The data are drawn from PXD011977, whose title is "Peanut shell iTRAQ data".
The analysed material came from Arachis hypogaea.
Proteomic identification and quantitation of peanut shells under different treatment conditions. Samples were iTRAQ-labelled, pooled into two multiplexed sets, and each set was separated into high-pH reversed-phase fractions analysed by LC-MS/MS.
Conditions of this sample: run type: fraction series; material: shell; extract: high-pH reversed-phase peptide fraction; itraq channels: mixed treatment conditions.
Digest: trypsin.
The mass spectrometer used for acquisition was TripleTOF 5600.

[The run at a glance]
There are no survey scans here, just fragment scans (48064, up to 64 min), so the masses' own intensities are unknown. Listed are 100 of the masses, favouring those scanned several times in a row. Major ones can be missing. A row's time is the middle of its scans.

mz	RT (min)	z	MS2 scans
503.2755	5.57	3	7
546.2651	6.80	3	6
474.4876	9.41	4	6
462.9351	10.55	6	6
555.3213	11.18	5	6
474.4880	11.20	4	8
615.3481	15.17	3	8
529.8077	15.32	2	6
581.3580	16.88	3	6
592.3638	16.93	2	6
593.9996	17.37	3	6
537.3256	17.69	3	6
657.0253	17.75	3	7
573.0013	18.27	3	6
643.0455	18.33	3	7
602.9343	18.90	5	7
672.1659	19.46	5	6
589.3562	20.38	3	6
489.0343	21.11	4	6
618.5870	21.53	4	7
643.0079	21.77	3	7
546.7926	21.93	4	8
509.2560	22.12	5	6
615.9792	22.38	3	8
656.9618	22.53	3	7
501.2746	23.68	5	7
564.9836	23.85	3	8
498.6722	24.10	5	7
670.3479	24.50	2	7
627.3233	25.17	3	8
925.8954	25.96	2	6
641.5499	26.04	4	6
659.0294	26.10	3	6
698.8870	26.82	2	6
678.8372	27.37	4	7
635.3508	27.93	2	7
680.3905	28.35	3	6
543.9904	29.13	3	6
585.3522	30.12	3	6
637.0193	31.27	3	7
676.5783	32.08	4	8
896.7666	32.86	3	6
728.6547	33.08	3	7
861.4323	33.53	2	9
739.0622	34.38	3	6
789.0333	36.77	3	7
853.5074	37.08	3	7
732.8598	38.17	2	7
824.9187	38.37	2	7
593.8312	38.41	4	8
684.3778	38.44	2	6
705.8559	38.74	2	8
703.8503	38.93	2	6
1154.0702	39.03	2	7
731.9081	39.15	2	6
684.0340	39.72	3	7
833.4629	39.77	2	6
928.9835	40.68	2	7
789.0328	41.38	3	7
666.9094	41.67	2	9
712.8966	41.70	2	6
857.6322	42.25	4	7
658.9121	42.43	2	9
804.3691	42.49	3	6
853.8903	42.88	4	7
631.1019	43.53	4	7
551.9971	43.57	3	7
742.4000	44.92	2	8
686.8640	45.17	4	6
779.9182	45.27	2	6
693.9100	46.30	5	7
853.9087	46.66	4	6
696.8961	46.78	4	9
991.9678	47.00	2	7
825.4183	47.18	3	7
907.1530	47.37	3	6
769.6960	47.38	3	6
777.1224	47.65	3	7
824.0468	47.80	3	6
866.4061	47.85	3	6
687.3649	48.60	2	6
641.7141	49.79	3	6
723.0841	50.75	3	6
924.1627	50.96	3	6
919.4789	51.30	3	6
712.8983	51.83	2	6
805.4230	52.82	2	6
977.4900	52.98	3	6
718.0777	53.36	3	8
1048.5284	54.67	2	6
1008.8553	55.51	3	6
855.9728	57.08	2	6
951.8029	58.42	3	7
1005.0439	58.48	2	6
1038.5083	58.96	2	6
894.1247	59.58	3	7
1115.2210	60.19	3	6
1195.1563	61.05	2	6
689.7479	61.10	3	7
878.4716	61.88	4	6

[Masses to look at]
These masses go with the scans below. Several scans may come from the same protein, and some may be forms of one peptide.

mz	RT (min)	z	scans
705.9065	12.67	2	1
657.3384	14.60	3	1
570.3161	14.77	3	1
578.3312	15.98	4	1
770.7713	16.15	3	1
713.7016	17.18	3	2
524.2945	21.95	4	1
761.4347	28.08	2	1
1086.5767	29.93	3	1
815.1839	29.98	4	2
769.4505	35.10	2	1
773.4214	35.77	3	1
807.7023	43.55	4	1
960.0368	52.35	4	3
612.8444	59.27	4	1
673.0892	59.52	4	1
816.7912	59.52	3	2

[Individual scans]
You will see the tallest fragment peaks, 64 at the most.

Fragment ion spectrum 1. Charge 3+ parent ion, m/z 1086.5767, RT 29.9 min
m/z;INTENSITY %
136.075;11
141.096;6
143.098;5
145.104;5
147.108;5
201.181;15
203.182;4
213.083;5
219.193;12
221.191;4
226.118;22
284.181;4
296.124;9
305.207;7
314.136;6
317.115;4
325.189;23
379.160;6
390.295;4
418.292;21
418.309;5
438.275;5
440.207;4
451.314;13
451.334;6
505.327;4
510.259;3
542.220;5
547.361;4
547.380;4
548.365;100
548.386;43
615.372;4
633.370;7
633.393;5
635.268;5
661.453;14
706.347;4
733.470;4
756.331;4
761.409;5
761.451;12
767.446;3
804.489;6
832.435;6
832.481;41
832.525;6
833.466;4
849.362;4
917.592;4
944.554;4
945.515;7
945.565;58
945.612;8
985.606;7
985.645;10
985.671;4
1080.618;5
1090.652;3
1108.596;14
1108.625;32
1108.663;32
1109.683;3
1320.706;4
Likeliest peptide: [iTRAQ8plex]-ISQQALYPDTTYGVDSGGDPQVIPK[iTRAQ8plex]
Confidence in the match: 0.99
Lower-ranked matches: nothing close
Identified fragments: imm(Y) = 136.075, internal PQ = 226.118, internal PDT-H2O = 296.124, internal PDT = 314.136, internal PQV = 325.189, a1 = 390.295, b1 = 418.292, y1 = 451.314, b2 = 505.327, y2 = 548.365, b3-H2O = 615.372, b3 = 633.393, internal PDTTYG = 635.268, y3 = 661.453, b4 = 761.451, a5 = 804.489, b5 = 832.481, b6 = 945.565, y6 = 985.645, b7 = 1108.625, b9 = 1320.706

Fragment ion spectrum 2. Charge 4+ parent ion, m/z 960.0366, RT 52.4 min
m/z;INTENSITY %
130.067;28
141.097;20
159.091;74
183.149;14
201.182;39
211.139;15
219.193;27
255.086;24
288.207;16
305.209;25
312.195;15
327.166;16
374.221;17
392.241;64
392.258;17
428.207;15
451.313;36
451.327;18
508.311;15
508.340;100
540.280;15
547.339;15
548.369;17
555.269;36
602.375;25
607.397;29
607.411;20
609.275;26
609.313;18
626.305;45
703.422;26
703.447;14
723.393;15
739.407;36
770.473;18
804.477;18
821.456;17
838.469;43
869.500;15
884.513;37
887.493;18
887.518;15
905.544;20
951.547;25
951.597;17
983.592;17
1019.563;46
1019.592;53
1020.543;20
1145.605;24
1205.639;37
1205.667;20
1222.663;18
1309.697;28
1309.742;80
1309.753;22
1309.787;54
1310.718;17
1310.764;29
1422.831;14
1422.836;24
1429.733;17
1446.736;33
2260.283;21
Likeliest peptide: [iTRAQ8plex]-SPITTTNWSATLPLTNEAIVIPTQVNYVGK[iTRAQ8plex]
Confidence in the match: 0.99
Lower-ranked matches: nothing close
Identified fragments: imm(W) = 159.091, internal PTQ = 327.166, b1 = 392.241, y1 = 451.313, y2 = 508.340, internal PTQVN = 540.280, b3 = 602.375, y3 = 607.411, b4 = 703.422, y4 = 770.473, b5 = 804.477, y5 = 884.513, b6-H2O = 887.518, y6 = 983.592, b7 = 1019.563, b8 = 1205.639, y9 = 1309.742, y10 = 1422.831, b11-H2O = 1446.736, y18 = 2260.283

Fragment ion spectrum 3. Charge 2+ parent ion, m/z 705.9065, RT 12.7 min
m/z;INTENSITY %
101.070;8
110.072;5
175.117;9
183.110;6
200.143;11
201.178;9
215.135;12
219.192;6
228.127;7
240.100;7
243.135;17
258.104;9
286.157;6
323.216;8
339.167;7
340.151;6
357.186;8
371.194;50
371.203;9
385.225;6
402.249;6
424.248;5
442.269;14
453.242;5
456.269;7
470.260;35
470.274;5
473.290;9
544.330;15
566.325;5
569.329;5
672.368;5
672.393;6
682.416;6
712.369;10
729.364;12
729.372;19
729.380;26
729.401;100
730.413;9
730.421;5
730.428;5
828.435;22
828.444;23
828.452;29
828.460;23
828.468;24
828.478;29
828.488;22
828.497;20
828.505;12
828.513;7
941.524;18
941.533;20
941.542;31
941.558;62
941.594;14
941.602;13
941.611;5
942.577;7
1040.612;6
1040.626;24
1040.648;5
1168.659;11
Likeliest peptide: IEQVIVGQAAVQR
Confidence in the match: 0.99
Lower-ranked matches: nothing close
Identified fragments: imm(Q) = 101.070, y1 = 175.117, b2 = 243.135, y2-NH3 = 286.157, b3 = 371.194, y3-NH3 = 385.225, y3 = 402.249, a4 = 442.269, b4-NH3 = 453.242, b4 = 470.260, y4 = 473.290, y5 = 544.330, b5-NH3 = 566.325, y6 = 672.368, b6 = 682.416, y7-NH3 = 712.369, y7 = 729.401, y8 = 828.468, y9 = 941.558, y10 = 1040.626, y11 = 1168.659

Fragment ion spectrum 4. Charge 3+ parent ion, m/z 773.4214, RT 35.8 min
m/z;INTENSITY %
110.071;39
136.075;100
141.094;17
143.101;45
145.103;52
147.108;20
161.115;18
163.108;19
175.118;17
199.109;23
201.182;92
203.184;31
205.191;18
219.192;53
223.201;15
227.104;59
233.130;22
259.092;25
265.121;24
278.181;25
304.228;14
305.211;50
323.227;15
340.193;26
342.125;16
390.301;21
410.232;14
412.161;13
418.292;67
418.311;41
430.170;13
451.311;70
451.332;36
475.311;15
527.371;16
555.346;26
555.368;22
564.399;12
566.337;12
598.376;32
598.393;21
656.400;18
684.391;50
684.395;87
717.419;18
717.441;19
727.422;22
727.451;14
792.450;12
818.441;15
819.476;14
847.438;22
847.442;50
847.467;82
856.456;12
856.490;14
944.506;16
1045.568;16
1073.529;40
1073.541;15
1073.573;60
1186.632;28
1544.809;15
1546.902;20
Likeliest peptide: [iTRAQ8plex]-IHEYPELLYEEFK[iTRAQ8plex]
Confidence in the match: 0.99
Lower-ranked matches: nothing close
Identified fragments: imm(H) = 110.071, imm(Y) = 136.075, b2^2 = 278.181, whole tag = 305.211, a1 = 390.301, internal HEY-H2O = 412.161, b1 = 418.292, internal HEY = 430.170, y1 = 451.311, a2 = 527.371, b2 = 555.346, y2 = 598.393, a3 = 656.400, b3 = 684.395, y3 = 727.422, b4 = 847.467, y4 = 856.456, b5 = 944.506, b6 = 1073.541, b7 = 1186.632

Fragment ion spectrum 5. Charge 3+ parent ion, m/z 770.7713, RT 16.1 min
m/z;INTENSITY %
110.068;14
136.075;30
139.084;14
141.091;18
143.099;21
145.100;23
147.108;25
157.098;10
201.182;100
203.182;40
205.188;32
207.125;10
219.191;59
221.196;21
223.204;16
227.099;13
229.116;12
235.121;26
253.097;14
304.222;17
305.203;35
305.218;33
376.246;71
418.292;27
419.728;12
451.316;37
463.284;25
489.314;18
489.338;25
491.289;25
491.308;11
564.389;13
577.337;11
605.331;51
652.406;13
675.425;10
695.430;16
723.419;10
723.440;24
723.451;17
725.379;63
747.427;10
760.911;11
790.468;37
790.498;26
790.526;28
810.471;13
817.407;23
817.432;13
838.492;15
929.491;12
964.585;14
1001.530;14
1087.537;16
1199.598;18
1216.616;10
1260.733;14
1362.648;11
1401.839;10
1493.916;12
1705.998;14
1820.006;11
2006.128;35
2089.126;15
Likeliest peptide: [iTRAQ8plex]-WNPDSPSK[iTRAQ8plex]PELK[iTRAQ8plex]
Confidence in the match: 0.90
Lower-ranked matches: nothing close
Identified fragments: y1 = 451.316, b1 = 491.289, y2 = 564.389, a2 = 577.337, b2 = 605.331, y3-H2O = 675.425, y7-NH3^2 = 695.430, b8^2 = 760.911, y4 = 790.498, b4 = 817.407, y8 = 1493.916, y10 = 1705.998, y11 = 1820.006

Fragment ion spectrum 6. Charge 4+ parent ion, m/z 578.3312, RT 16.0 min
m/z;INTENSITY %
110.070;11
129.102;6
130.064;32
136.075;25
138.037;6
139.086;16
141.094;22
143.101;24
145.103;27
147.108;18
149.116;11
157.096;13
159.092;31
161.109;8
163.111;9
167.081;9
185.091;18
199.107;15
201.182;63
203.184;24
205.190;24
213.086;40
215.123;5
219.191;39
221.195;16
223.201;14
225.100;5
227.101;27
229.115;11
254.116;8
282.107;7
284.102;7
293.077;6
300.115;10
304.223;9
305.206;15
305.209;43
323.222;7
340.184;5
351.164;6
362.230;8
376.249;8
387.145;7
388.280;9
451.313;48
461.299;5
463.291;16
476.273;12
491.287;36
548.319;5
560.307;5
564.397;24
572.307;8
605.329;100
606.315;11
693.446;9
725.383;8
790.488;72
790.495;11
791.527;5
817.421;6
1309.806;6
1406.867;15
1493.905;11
Same neutral mass as scan 5, at another charge and at about the same time. The peaks in common include scan 5's b1, b2, y1, y2, y4 and y8.
Likeliest peptide: [iTRAQ8plex]-WNPDSPSK[iTRAQ8plex]PELK[iTRAQ8plex]
Confidence in the match: 0.99
Lower-ranked matches: nothing close
Identified fragments: imm(W) = 159.092, internal PDS-H2O = 282.107, internal PDS = 300.115, whole tag = 305.209, internal PEL = 340.184, internal DSPS = 387.145, y1 = 451.313, a1 = 463.291, b1 = 491.287, y2 = 564.397, b2 = 605.329, y3 = 693.446, y4 = 790.495, y6 = 1309.806, y7 = 1406.867, y8 = 1493.905

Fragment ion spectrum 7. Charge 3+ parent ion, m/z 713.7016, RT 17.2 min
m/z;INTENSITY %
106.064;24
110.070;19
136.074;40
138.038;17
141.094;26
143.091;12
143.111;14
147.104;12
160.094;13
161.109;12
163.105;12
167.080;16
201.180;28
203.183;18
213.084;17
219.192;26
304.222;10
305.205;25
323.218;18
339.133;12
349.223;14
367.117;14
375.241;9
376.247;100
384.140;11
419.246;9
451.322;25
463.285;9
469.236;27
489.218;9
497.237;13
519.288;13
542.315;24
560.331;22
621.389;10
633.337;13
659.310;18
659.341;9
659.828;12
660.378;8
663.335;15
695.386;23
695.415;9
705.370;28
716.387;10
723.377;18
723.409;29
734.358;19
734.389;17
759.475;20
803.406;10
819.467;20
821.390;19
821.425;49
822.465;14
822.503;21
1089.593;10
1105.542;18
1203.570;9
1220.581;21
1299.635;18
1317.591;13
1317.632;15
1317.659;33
Likeliest peptide: [iTRAQ8plex]-APSYVPN[Deamidated]GNLSTGGSVTGR
Confidence in the match: 0.85
Lower-ranked matches: nothing close
Identified fragments: imm(Y) = 136.074, b1 = 376.247, internal PN[Deamidated]GNL = 497.237, y5 = 519.288, b3-H2O = 542.315, b3 = 560.331, y7 = 633.337, b4 = 723.409, y8 = 734.389, y9-H2O = 803.406, y9 = 821.425, b5 = 822.465, y12 = 1105.542, y13-NH3 = 1203.570, y13 = 1220.581, y14-H2O = 1299.635, y14 = 1317.632

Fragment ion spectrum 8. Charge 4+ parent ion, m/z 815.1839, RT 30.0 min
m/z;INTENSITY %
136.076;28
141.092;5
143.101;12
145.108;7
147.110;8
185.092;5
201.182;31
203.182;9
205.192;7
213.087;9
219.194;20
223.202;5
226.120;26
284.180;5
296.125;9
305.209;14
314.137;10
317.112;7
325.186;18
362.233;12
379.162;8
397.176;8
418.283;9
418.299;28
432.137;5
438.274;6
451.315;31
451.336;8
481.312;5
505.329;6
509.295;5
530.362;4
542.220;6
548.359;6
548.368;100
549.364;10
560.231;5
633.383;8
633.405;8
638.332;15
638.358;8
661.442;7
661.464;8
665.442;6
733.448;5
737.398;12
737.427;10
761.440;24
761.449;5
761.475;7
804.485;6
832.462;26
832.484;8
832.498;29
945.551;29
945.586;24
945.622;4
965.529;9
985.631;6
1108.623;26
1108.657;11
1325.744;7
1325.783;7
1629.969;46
The same neutral mass as scan 1, at another charge and at about the same time. Recurring here: scan 1's b4, b5, b6, b7, y1, y2, y3 and y6.
Likeliest peptide: [iTRAQ8plex]-ISQQALYPDTTYGVDSGGDPQVIPK[iTRAQ8plex]
Confidence in the match: 0.90
Lower-ranked matches: nothing close
Identified fragments: imm(Y) = 136.076, whole tag = 305.209, internal PQV = 325.186, b1 = 418.299, y1 = 451.315, b2 = 505.329, y2-H2O = 530.362, y2 = 548.368, b3 = 633.383, y3 = 661.464, a4 = 733.448, b4 = 761.449, a5 = 804.485, b5 = 832.484, b6 = 945.551, y6 = 985.631, b7 = 1108.623

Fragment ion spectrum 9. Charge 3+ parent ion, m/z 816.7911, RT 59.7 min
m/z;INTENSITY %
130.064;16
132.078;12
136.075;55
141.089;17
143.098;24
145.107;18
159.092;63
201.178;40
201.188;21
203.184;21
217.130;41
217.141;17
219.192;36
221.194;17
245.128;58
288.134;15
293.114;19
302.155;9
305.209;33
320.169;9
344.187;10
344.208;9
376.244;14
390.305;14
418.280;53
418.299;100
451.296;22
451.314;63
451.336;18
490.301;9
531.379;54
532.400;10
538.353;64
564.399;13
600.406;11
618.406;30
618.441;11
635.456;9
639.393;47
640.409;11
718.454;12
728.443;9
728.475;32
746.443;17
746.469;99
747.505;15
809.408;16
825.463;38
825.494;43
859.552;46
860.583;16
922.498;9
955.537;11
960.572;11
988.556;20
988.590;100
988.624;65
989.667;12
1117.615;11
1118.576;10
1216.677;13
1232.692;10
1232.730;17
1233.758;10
Likeliest peptide: [iTRAQ8plex]-ILSQIEPFVYEWTSK[iTRAQ8plex]
Confidence in the match: 0.99
Lower-ranked matches: nothing close
Identified fragments: imm(Y) = 136.075, imm(W) = 159.092, internal PF = 245.128, internal WT = 288.134, internal YE = 293.114, whole tag = 305.209, a1 = 390.305, b1 = 418.299, y1 = 451.314, b2 = 531.379, y2 = 538.353, b3-H2O = 600.406, b3 = 618.406, y3 = 639.393, b4-H2O = 728.475, b4 = 746.469, y4 = 825.463, b5 = 859.552, b6 = 988.590, b8 = 1232.730

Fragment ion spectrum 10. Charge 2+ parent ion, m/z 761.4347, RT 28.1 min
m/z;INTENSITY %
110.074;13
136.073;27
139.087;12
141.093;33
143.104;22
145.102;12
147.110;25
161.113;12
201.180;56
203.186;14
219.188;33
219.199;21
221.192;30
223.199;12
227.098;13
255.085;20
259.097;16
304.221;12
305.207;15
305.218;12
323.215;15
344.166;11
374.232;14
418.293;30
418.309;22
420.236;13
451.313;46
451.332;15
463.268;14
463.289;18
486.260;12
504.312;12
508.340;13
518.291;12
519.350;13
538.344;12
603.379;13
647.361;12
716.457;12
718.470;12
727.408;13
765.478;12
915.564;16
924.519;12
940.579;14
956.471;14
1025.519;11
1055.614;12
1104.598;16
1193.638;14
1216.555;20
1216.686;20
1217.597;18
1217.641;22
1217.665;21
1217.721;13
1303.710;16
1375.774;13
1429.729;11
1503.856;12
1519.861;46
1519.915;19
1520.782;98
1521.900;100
Likeliest peptide: no confident match

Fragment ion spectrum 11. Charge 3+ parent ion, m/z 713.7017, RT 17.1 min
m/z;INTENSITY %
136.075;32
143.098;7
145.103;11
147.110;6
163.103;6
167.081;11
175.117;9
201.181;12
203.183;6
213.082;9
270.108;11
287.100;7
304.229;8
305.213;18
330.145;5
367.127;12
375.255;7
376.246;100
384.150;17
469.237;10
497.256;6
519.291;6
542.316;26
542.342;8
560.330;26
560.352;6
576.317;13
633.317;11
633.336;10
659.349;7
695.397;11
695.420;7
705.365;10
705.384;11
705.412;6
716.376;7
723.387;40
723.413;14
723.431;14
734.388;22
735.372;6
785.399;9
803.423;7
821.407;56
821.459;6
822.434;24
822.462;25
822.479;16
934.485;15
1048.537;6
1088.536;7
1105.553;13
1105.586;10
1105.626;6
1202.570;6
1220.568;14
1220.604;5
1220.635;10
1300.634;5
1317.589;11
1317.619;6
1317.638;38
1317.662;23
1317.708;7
The same precursor as scan 7 and at about the same time. Recurring here: scan 7's b5, y5, y7, y8, y9, y12, y13 and y14.
Likeliest peptide: [iTRAQ8plex]-APSYVPN[Deamidated]GNLSTGGSVTGR
Confidence in the match: 0.95
Lower-ranked matches: nothing close
Identified fragments: imm(Y) = 136.075, y1 = 175.117, internal PN[Deamidated]G = 270.108, whole tag = 305.213, b1 = 376.246, internal PN[Deamidated]GN = 384.150, y5 = 519.291, b3-H2O = 542.316, b3 = 560.330, y6 = 576.317, y7 = 633.336, a4 = 695.397, b4-H2O = 705.384, y8-H2O = 716.376, b4 = 723.387, y8 = 734.388, y9 = 821.407, b5 = 822.462, y10 = 934.485, y11 = 1048.537, y12-NH3 = 1088.536, y12 = 1105.553, y13-H2O = 1202.570, y13 = 1220.604, y14-NH3 = 1300.634, y14 = 1317.638

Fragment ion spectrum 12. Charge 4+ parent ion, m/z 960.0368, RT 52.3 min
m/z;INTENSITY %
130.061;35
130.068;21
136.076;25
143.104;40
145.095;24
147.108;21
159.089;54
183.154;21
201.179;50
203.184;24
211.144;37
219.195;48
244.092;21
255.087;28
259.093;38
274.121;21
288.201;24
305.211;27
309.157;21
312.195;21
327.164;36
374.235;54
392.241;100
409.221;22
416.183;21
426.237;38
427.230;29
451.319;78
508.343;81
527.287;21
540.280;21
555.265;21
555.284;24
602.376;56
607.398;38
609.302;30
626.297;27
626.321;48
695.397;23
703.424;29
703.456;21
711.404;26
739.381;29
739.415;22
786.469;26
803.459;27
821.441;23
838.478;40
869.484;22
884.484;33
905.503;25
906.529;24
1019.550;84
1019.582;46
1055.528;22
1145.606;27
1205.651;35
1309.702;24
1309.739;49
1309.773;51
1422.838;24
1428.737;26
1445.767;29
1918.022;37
The same precursor as scan 2 and at about the same time. Shared peaks include scan 2's b4, b7, b8, y1, y2, y3, y9 and y10.
Likeliest peptide: [iTRAQ8plex]-SPITTTNWSATLPLTNEAIVIPTQVNYVGK[iTRAQ8plex]
Confidence in the match: 0.90
Lower-ranked matches: nothing close
Identified fragments: imm(Y) = 136.076, imm(W) = 159.089, whole tag = 305.211, internal PTQ-H2O = 309.157, internal PTQ = 327.164, b1 = 392.241, internal PLTN = 426.237, y1 = 451.319, y2 = 508.343, internal PTQVN = 540.280, b3 = 602.376, y3 = 607.398, b4 = 703.424, b5-H2O = 786.469, b7 = 1019.582, b8 = 1205.651, y9 = 1309.739, y10 = 1422.838

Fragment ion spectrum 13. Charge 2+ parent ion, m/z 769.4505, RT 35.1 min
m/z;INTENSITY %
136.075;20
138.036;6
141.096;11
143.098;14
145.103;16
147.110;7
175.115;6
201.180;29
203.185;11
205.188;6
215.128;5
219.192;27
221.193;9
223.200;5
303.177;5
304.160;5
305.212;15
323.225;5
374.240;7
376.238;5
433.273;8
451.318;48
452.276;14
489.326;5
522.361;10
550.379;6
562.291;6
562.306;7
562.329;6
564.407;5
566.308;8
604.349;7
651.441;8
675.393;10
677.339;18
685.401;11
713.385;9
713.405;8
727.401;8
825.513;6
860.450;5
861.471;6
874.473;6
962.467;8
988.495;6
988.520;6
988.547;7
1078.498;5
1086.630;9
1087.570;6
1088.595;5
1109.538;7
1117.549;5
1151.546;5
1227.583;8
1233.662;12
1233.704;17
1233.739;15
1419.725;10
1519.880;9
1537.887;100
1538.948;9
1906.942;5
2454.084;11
Likeliest peptide: [iTRAQ8plex]-FNFFQVK[iTRAQ8plex]
Confidence in the match: 0.98
Lower-ranked matches: nothing close
Identified fragments: whole tag = 305.212, y1 = 451.318, b1 = 452.276, y2 = 550.379, b2 = 566.308, a3 = 685.401, b3 = 713.385, y4 = 825.513, b4 = 860.450, b5 = 988.520, y6 = 1086.630, b6 = 1087.570, precursor = 1537.887

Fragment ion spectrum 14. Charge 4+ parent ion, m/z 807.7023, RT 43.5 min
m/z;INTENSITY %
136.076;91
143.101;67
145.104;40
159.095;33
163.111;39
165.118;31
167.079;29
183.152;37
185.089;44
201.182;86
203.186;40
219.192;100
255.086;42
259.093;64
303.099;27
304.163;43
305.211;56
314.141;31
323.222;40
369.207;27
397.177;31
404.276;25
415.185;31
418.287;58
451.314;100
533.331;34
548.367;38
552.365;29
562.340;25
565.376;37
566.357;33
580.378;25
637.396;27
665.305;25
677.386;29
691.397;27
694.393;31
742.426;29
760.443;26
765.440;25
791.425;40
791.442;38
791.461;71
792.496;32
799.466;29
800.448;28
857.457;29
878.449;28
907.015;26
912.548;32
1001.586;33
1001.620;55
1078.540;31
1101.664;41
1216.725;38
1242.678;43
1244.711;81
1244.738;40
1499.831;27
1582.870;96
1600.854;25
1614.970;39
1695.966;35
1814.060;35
Likeliest peptide: [iTRAQ8plex]-LFPHLFGQPSATLVPSETPLPDQK[iTRAQ8plex]
Confidence in the match: 0.90
Lower-ranked matches: nothing close
Identified fragments: whole tag = 305.211, b1 = 418.287, y1 = 451.314, y2-NH3 = 562.340, b2 = 565.376, y3-NH3 = 677.386, y3 = 694.393, y4 = 791.461, b4 = 799.466, b14^2 = 907.015, b5 = 912.548, y6 = 1001.586, b8 = 1244.711, b11 = 1499.831, b12-H2O = 1582.870, b12 = 1600.854, b13-H2O = 1695.966

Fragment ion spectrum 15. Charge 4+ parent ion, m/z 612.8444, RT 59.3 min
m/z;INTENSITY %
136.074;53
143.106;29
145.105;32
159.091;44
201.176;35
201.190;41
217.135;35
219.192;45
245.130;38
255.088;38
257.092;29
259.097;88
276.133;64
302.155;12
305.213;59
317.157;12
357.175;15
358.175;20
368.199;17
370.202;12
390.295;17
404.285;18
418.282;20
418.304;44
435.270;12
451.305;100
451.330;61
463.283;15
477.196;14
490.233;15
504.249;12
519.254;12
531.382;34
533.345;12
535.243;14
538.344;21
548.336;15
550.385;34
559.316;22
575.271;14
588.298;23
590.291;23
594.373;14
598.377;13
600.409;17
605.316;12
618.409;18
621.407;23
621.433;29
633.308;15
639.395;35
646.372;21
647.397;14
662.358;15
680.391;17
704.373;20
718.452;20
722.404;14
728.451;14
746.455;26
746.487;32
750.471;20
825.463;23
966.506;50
The same neutral mass as scan 9, in a different charge state and at about the same time. The peaks in common include scan 9's b1, b2, b3, b4, y2, y3 and y4.
Likeliest peptide: [iTRAQ8plex]-ILSQIEPFVYEWTSK[iTRAQ8plex]
Confidence in the match: 0.90
Lower-ranked matches: nothing close
Identified fragments: imm(Y) = 136.074, imm(W) = 159.091, whole tag = 305.213, a1 = 390.295, b1 = 418.304, b2 = 531.382, y2 = 538.344, b3-H2O = 600.409, b3 = 618.409, y3 = 639.395, b4-H2O = 728.451, b4 = 746.455, y4 = 825.463

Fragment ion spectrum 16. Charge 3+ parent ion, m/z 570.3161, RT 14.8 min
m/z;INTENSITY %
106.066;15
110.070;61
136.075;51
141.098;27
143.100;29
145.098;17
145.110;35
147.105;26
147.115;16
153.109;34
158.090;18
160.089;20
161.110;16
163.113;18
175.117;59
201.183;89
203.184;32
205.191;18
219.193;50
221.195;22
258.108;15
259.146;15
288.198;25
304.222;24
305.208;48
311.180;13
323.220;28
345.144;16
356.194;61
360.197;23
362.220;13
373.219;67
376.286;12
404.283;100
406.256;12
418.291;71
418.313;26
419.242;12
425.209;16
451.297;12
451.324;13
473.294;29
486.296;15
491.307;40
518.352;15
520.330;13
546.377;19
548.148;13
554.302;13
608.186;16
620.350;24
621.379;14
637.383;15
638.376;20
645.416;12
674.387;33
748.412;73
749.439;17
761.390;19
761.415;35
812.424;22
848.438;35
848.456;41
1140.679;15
Likeliest peptide: [iTRAQ8plex]-VSEQLSSSTIPTR
Confidence in the match: 0.99
Lower-ranked matches: nothing close
Identified fragments: y1-NH3 = 158.090, y1 = 175.117, y3-NH3 = 356.194, y3 = 373.219, a1 = 376.286, b1 = 404.283, b2-H2O = 473.294, y4 = 486.296, b2 = 491.307, b3 = 620.350, y6 = 674.387, b4 = 748.412, y7 = 761.415, y8 = 848.456

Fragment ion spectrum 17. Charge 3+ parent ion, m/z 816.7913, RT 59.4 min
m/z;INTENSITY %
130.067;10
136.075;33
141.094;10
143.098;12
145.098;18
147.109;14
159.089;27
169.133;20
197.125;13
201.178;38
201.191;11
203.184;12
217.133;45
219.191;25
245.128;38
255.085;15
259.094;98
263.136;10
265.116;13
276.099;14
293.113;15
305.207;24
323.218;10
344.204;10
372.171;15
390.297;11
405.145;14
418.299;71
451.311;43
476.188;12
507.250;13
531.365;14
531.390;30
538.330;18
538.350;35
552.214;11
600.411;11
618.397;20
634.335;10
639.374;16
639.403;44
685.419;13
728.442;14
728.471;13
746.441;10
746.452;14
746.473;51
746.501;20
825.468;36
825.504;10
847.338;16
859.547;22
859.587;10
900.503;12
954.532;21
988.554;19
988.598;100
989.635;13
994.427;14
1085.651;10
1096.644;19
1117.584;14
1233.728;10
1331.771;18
Same precursor as scan 9 and at about the same time. Recurring here: scan 9's b2, b4, b5, b6, y1, y2, y3 and y4.
Likeliest peptide: [iTRAQ8plex]-ILSQIEPFVYEWTSK[iTRAQ8plex]
Confidence in the match: 0.99
Lower-ranked matches: nothing close
Identified fragments: imm(Y) = 136.075, imm(W) = 159.089, internal PF-CO = 217.133, internal PF = 245.128, internal YE-CO = 265.116, internal YE = 293.113, a1 = 390.297, b1 = 418.299, y1 = 451.311, b2 = 531.390, y2 = 538.350, b3-H2O = 600.411, y3 = 639.403, b4-H2O = 728.471, b4 = 746.473, y4 = 825.468, b5 = 859.547, y5 = 954.532, b6 = 988.598, b7 = 1085.651, y6 = 1117.584, b9 = 1331.771

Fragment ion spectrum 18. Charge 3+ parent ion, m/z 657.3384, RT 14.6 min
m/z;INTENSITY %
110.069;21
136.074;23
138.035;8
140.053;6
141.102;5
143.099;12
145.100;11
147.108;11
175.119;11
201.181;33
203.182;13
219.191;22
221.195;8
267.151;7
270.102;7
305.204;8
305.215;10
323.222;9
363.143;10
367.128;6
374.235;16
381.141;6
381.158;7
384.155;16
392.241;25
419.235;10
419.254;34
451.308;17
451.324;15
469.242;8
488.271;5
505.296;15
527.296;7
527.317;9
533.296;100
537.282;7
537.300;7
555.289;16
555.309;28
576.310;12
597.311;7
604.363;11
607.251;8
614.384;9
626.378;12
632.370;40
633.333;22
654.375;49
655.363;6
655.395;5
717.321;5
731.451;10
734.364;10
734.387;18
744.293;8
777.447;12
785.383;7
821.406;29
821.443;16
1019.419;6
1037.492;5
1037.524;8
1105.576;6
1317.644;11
Relative to scan 7, this peptide measures about 169.09 Da lighter. The peaks in common include that scan's y7, y8 and y9.
Likeliest peptide: [iTRAQ8plex]-SYVPNGNLSTGGSVTGR
Confidence in the match: 0.99
Lower-ranked matches: nothing close
Identified fragments: imm(Y) = 136.074, y1 = 175.119, whole tag = 305.215, b1 = 392.241, a2 = 527.317, b2-H2O = 537.300, b2 = 555.309, y6 = 576.310, a3 = 626.378, y7 = 633.333, b3 = 654.375, y8 = 734.387, y9 = 821.406, y12 = 1105.576

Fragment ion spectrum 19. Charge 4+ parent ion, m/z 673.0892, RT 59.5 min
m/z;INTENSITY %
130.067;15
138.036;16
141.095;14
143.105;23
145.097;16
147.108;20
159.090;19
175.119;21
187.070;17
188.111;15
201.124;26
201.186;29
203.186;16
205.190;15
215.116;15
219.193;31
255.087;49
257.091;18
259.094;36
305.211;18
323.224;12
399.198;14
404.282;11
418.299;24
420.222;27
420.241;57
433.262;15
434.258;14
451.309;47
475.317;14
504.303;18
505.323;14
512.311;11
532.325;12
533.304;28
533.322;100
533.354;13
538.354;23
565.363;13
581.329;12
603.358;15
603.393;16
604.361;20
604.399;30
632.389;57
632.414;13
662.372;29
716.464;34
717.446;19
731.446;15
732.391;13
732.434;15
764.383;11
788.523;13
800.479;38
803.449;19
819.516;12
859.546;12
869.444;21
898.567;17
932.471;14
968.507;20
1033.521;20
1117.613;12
Likeliest peptide: not identified

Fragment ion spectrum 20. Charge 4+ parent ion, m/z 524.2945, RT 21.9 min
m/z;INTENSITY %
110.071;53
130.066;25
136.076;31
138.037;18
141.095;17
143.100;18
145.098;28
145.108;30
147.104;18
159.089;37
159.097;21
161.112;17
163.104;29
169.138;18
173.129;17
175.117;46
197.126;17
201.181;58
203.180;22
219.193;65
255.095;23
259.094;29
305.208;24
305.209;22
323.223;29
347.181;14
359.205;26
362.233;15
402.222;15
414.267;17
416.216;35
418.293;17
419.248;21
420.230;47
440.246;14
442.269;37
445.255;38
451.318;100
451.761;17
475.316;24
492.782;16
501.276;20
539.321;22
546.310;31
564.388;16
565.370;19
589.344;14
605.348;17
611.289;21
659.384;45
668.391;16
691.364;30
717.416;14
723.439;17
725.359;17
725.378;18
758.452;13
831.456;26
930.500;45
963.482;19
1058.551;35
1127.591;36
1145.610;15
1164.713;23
Likeliest peptide: [iTRAQ8plex]-HFQNVAGSLLGTNK[iTRAQ8plex]
Confidence in the match: 0.90
Lower-ranked matches: nothing close
Identified fragments: imm(H) = 110.071, b3^2 = 359.205, b4^2 = 416.216, b1 = 442.269, y1 = 451.318, b6^2 = 501.276, y2 = 565.370, b2 = 589.344, y4 = 723.439, b4 = 831.456, b5 = 930.500, b7 = 1058.551, b8-H2O = 1127.591, b8 = 1145.610

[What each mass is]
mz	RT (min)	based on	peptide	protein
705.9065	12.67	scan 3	IEQVIVGQAAVQR	Peptidase M20 dimerisation domain-containing protein (A0A444XDA0)
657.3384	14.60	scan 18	[iTRAQ8plex]-SYVPNGNLSTGGSVTGR	PFP-BETA
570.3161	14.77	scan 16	[iTRAQ8plex]-VSEQLSSSTIPTR	Peptidase M20 dimerisation domain-containing protein (A0A444XDA0)
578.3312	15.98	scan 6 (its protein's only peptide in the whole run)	[iTRAQ8plex]-WNPDSPSK[iTRAQ8plex]PELK[iTRAQ8plex]	Succinate dehydrogenase [ubiquinone] iron-sulfur subunit, mitochondrial (A0A444YT04) (rests on one peptide)
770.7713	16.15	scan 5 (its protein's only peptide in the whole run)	[iTRAQ8plex]-WNPDSPSK[iTRAQ8plex]PELK[iTRAQ8plex]	Succinate dehydrogenase [ubiquinone] iron-sulfur subunit, mitochondrial (A0A444YT04) (rests on one peptide)
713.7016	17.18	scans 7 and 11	[iTRAQ8plex]-APSYVPN[Deamidated]GNLSTGGSVTGR	PFP-BETA
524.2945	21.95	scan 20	[iTRAQ8plex]-HFQNVAGSLLGTNK[iTRAQ8plex]	Peptidase M20 dimerisation domain-containing protein (A0A444XDA0)
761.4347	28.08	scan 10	unlabelled	-
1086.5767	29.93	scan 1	[iTRAQ8plex]-ISQQALYPDTTYGVDSGGDPQVIPK[iTRAQ8plex]	Peptidase M16C associated domain-containing protein (A0A445BKQ6)
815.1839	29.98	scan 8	[iTRAQ8plex]-ISQQALYPDTTYGVDSGGDPQVIPK[iTRAQ8plex]	Peptidase M16C associated domain-containing protein (A0A445BKQ6)
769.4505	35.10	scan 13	[iTRAQ8plex]-FNFFQVK[iTRAQ8plex]	Peptidase M16C associated domain-containing protein (A0A445BKQ6)
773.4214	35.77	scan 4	[iTRAQ8plex]-IHEYPELLYEEFK[iTRAQ8plex]	Peptidase M20 dimerisation domain-containing protein (A0A444XDA0)
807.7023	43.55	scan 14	[iTRAQ8plex]-LFPHLFGQPSATLVPSETPLPDQK[iTRAQ8plex]	PFP-BETA
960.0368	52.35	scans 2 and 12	[iTRAQ8plex]-SPITTTNWSATLPLTNEAIVIPTQVNYVGK[iTRAQ8plex]	Peptidase M16C associated domain-containing protein (A0A445BKQ6)
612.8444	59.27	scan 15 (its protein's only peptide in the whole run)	[iTRAQ8plex]-ILSQIEPFVYEWTSK[iTRAQ8plex]	D-2-hydroxyglutarate dehydrogenase (A0A444WRD4) (rests on one peptide)
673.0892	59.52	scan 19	unlabelled	-
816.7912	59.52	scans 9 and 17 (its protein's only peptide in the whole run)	[iTRAQ8plex]-ILSQIEPFVYEWTSK[iTRAQ8plex]	D-2-hydroxyglutarate dehydrogenase (A0A444WRD4) (rests on one peptide)

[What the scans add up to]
- Scans 1, 2, 8, 12 and 13: 3 peptides of Peptidase M16C associated domain-containing protein (Ahy_A09g044769, A0A445BKQ6). These scans cover residues 283-307, 878-907 and 1077-1083 of its 1086 residues.
- Scans 3, 4, 16 and 20: 4 peptides of Peptidase M20 dimerisation domain-containing protein (Ahy_B09g095086, A0A444XDA0). These scans cover residues 57-69, 90-102, 339-351 and 378-391 of its 476 residues.
- Scans 7, 11, 14 and 18: 3 peptides of Pyrophosphate--fructose 6-phosphate 1-phosphotransferase subunit beta (PFP-BETA, A0A444ZCU5). These scans cover residues 2-20 and 67-90 of its 562 residues.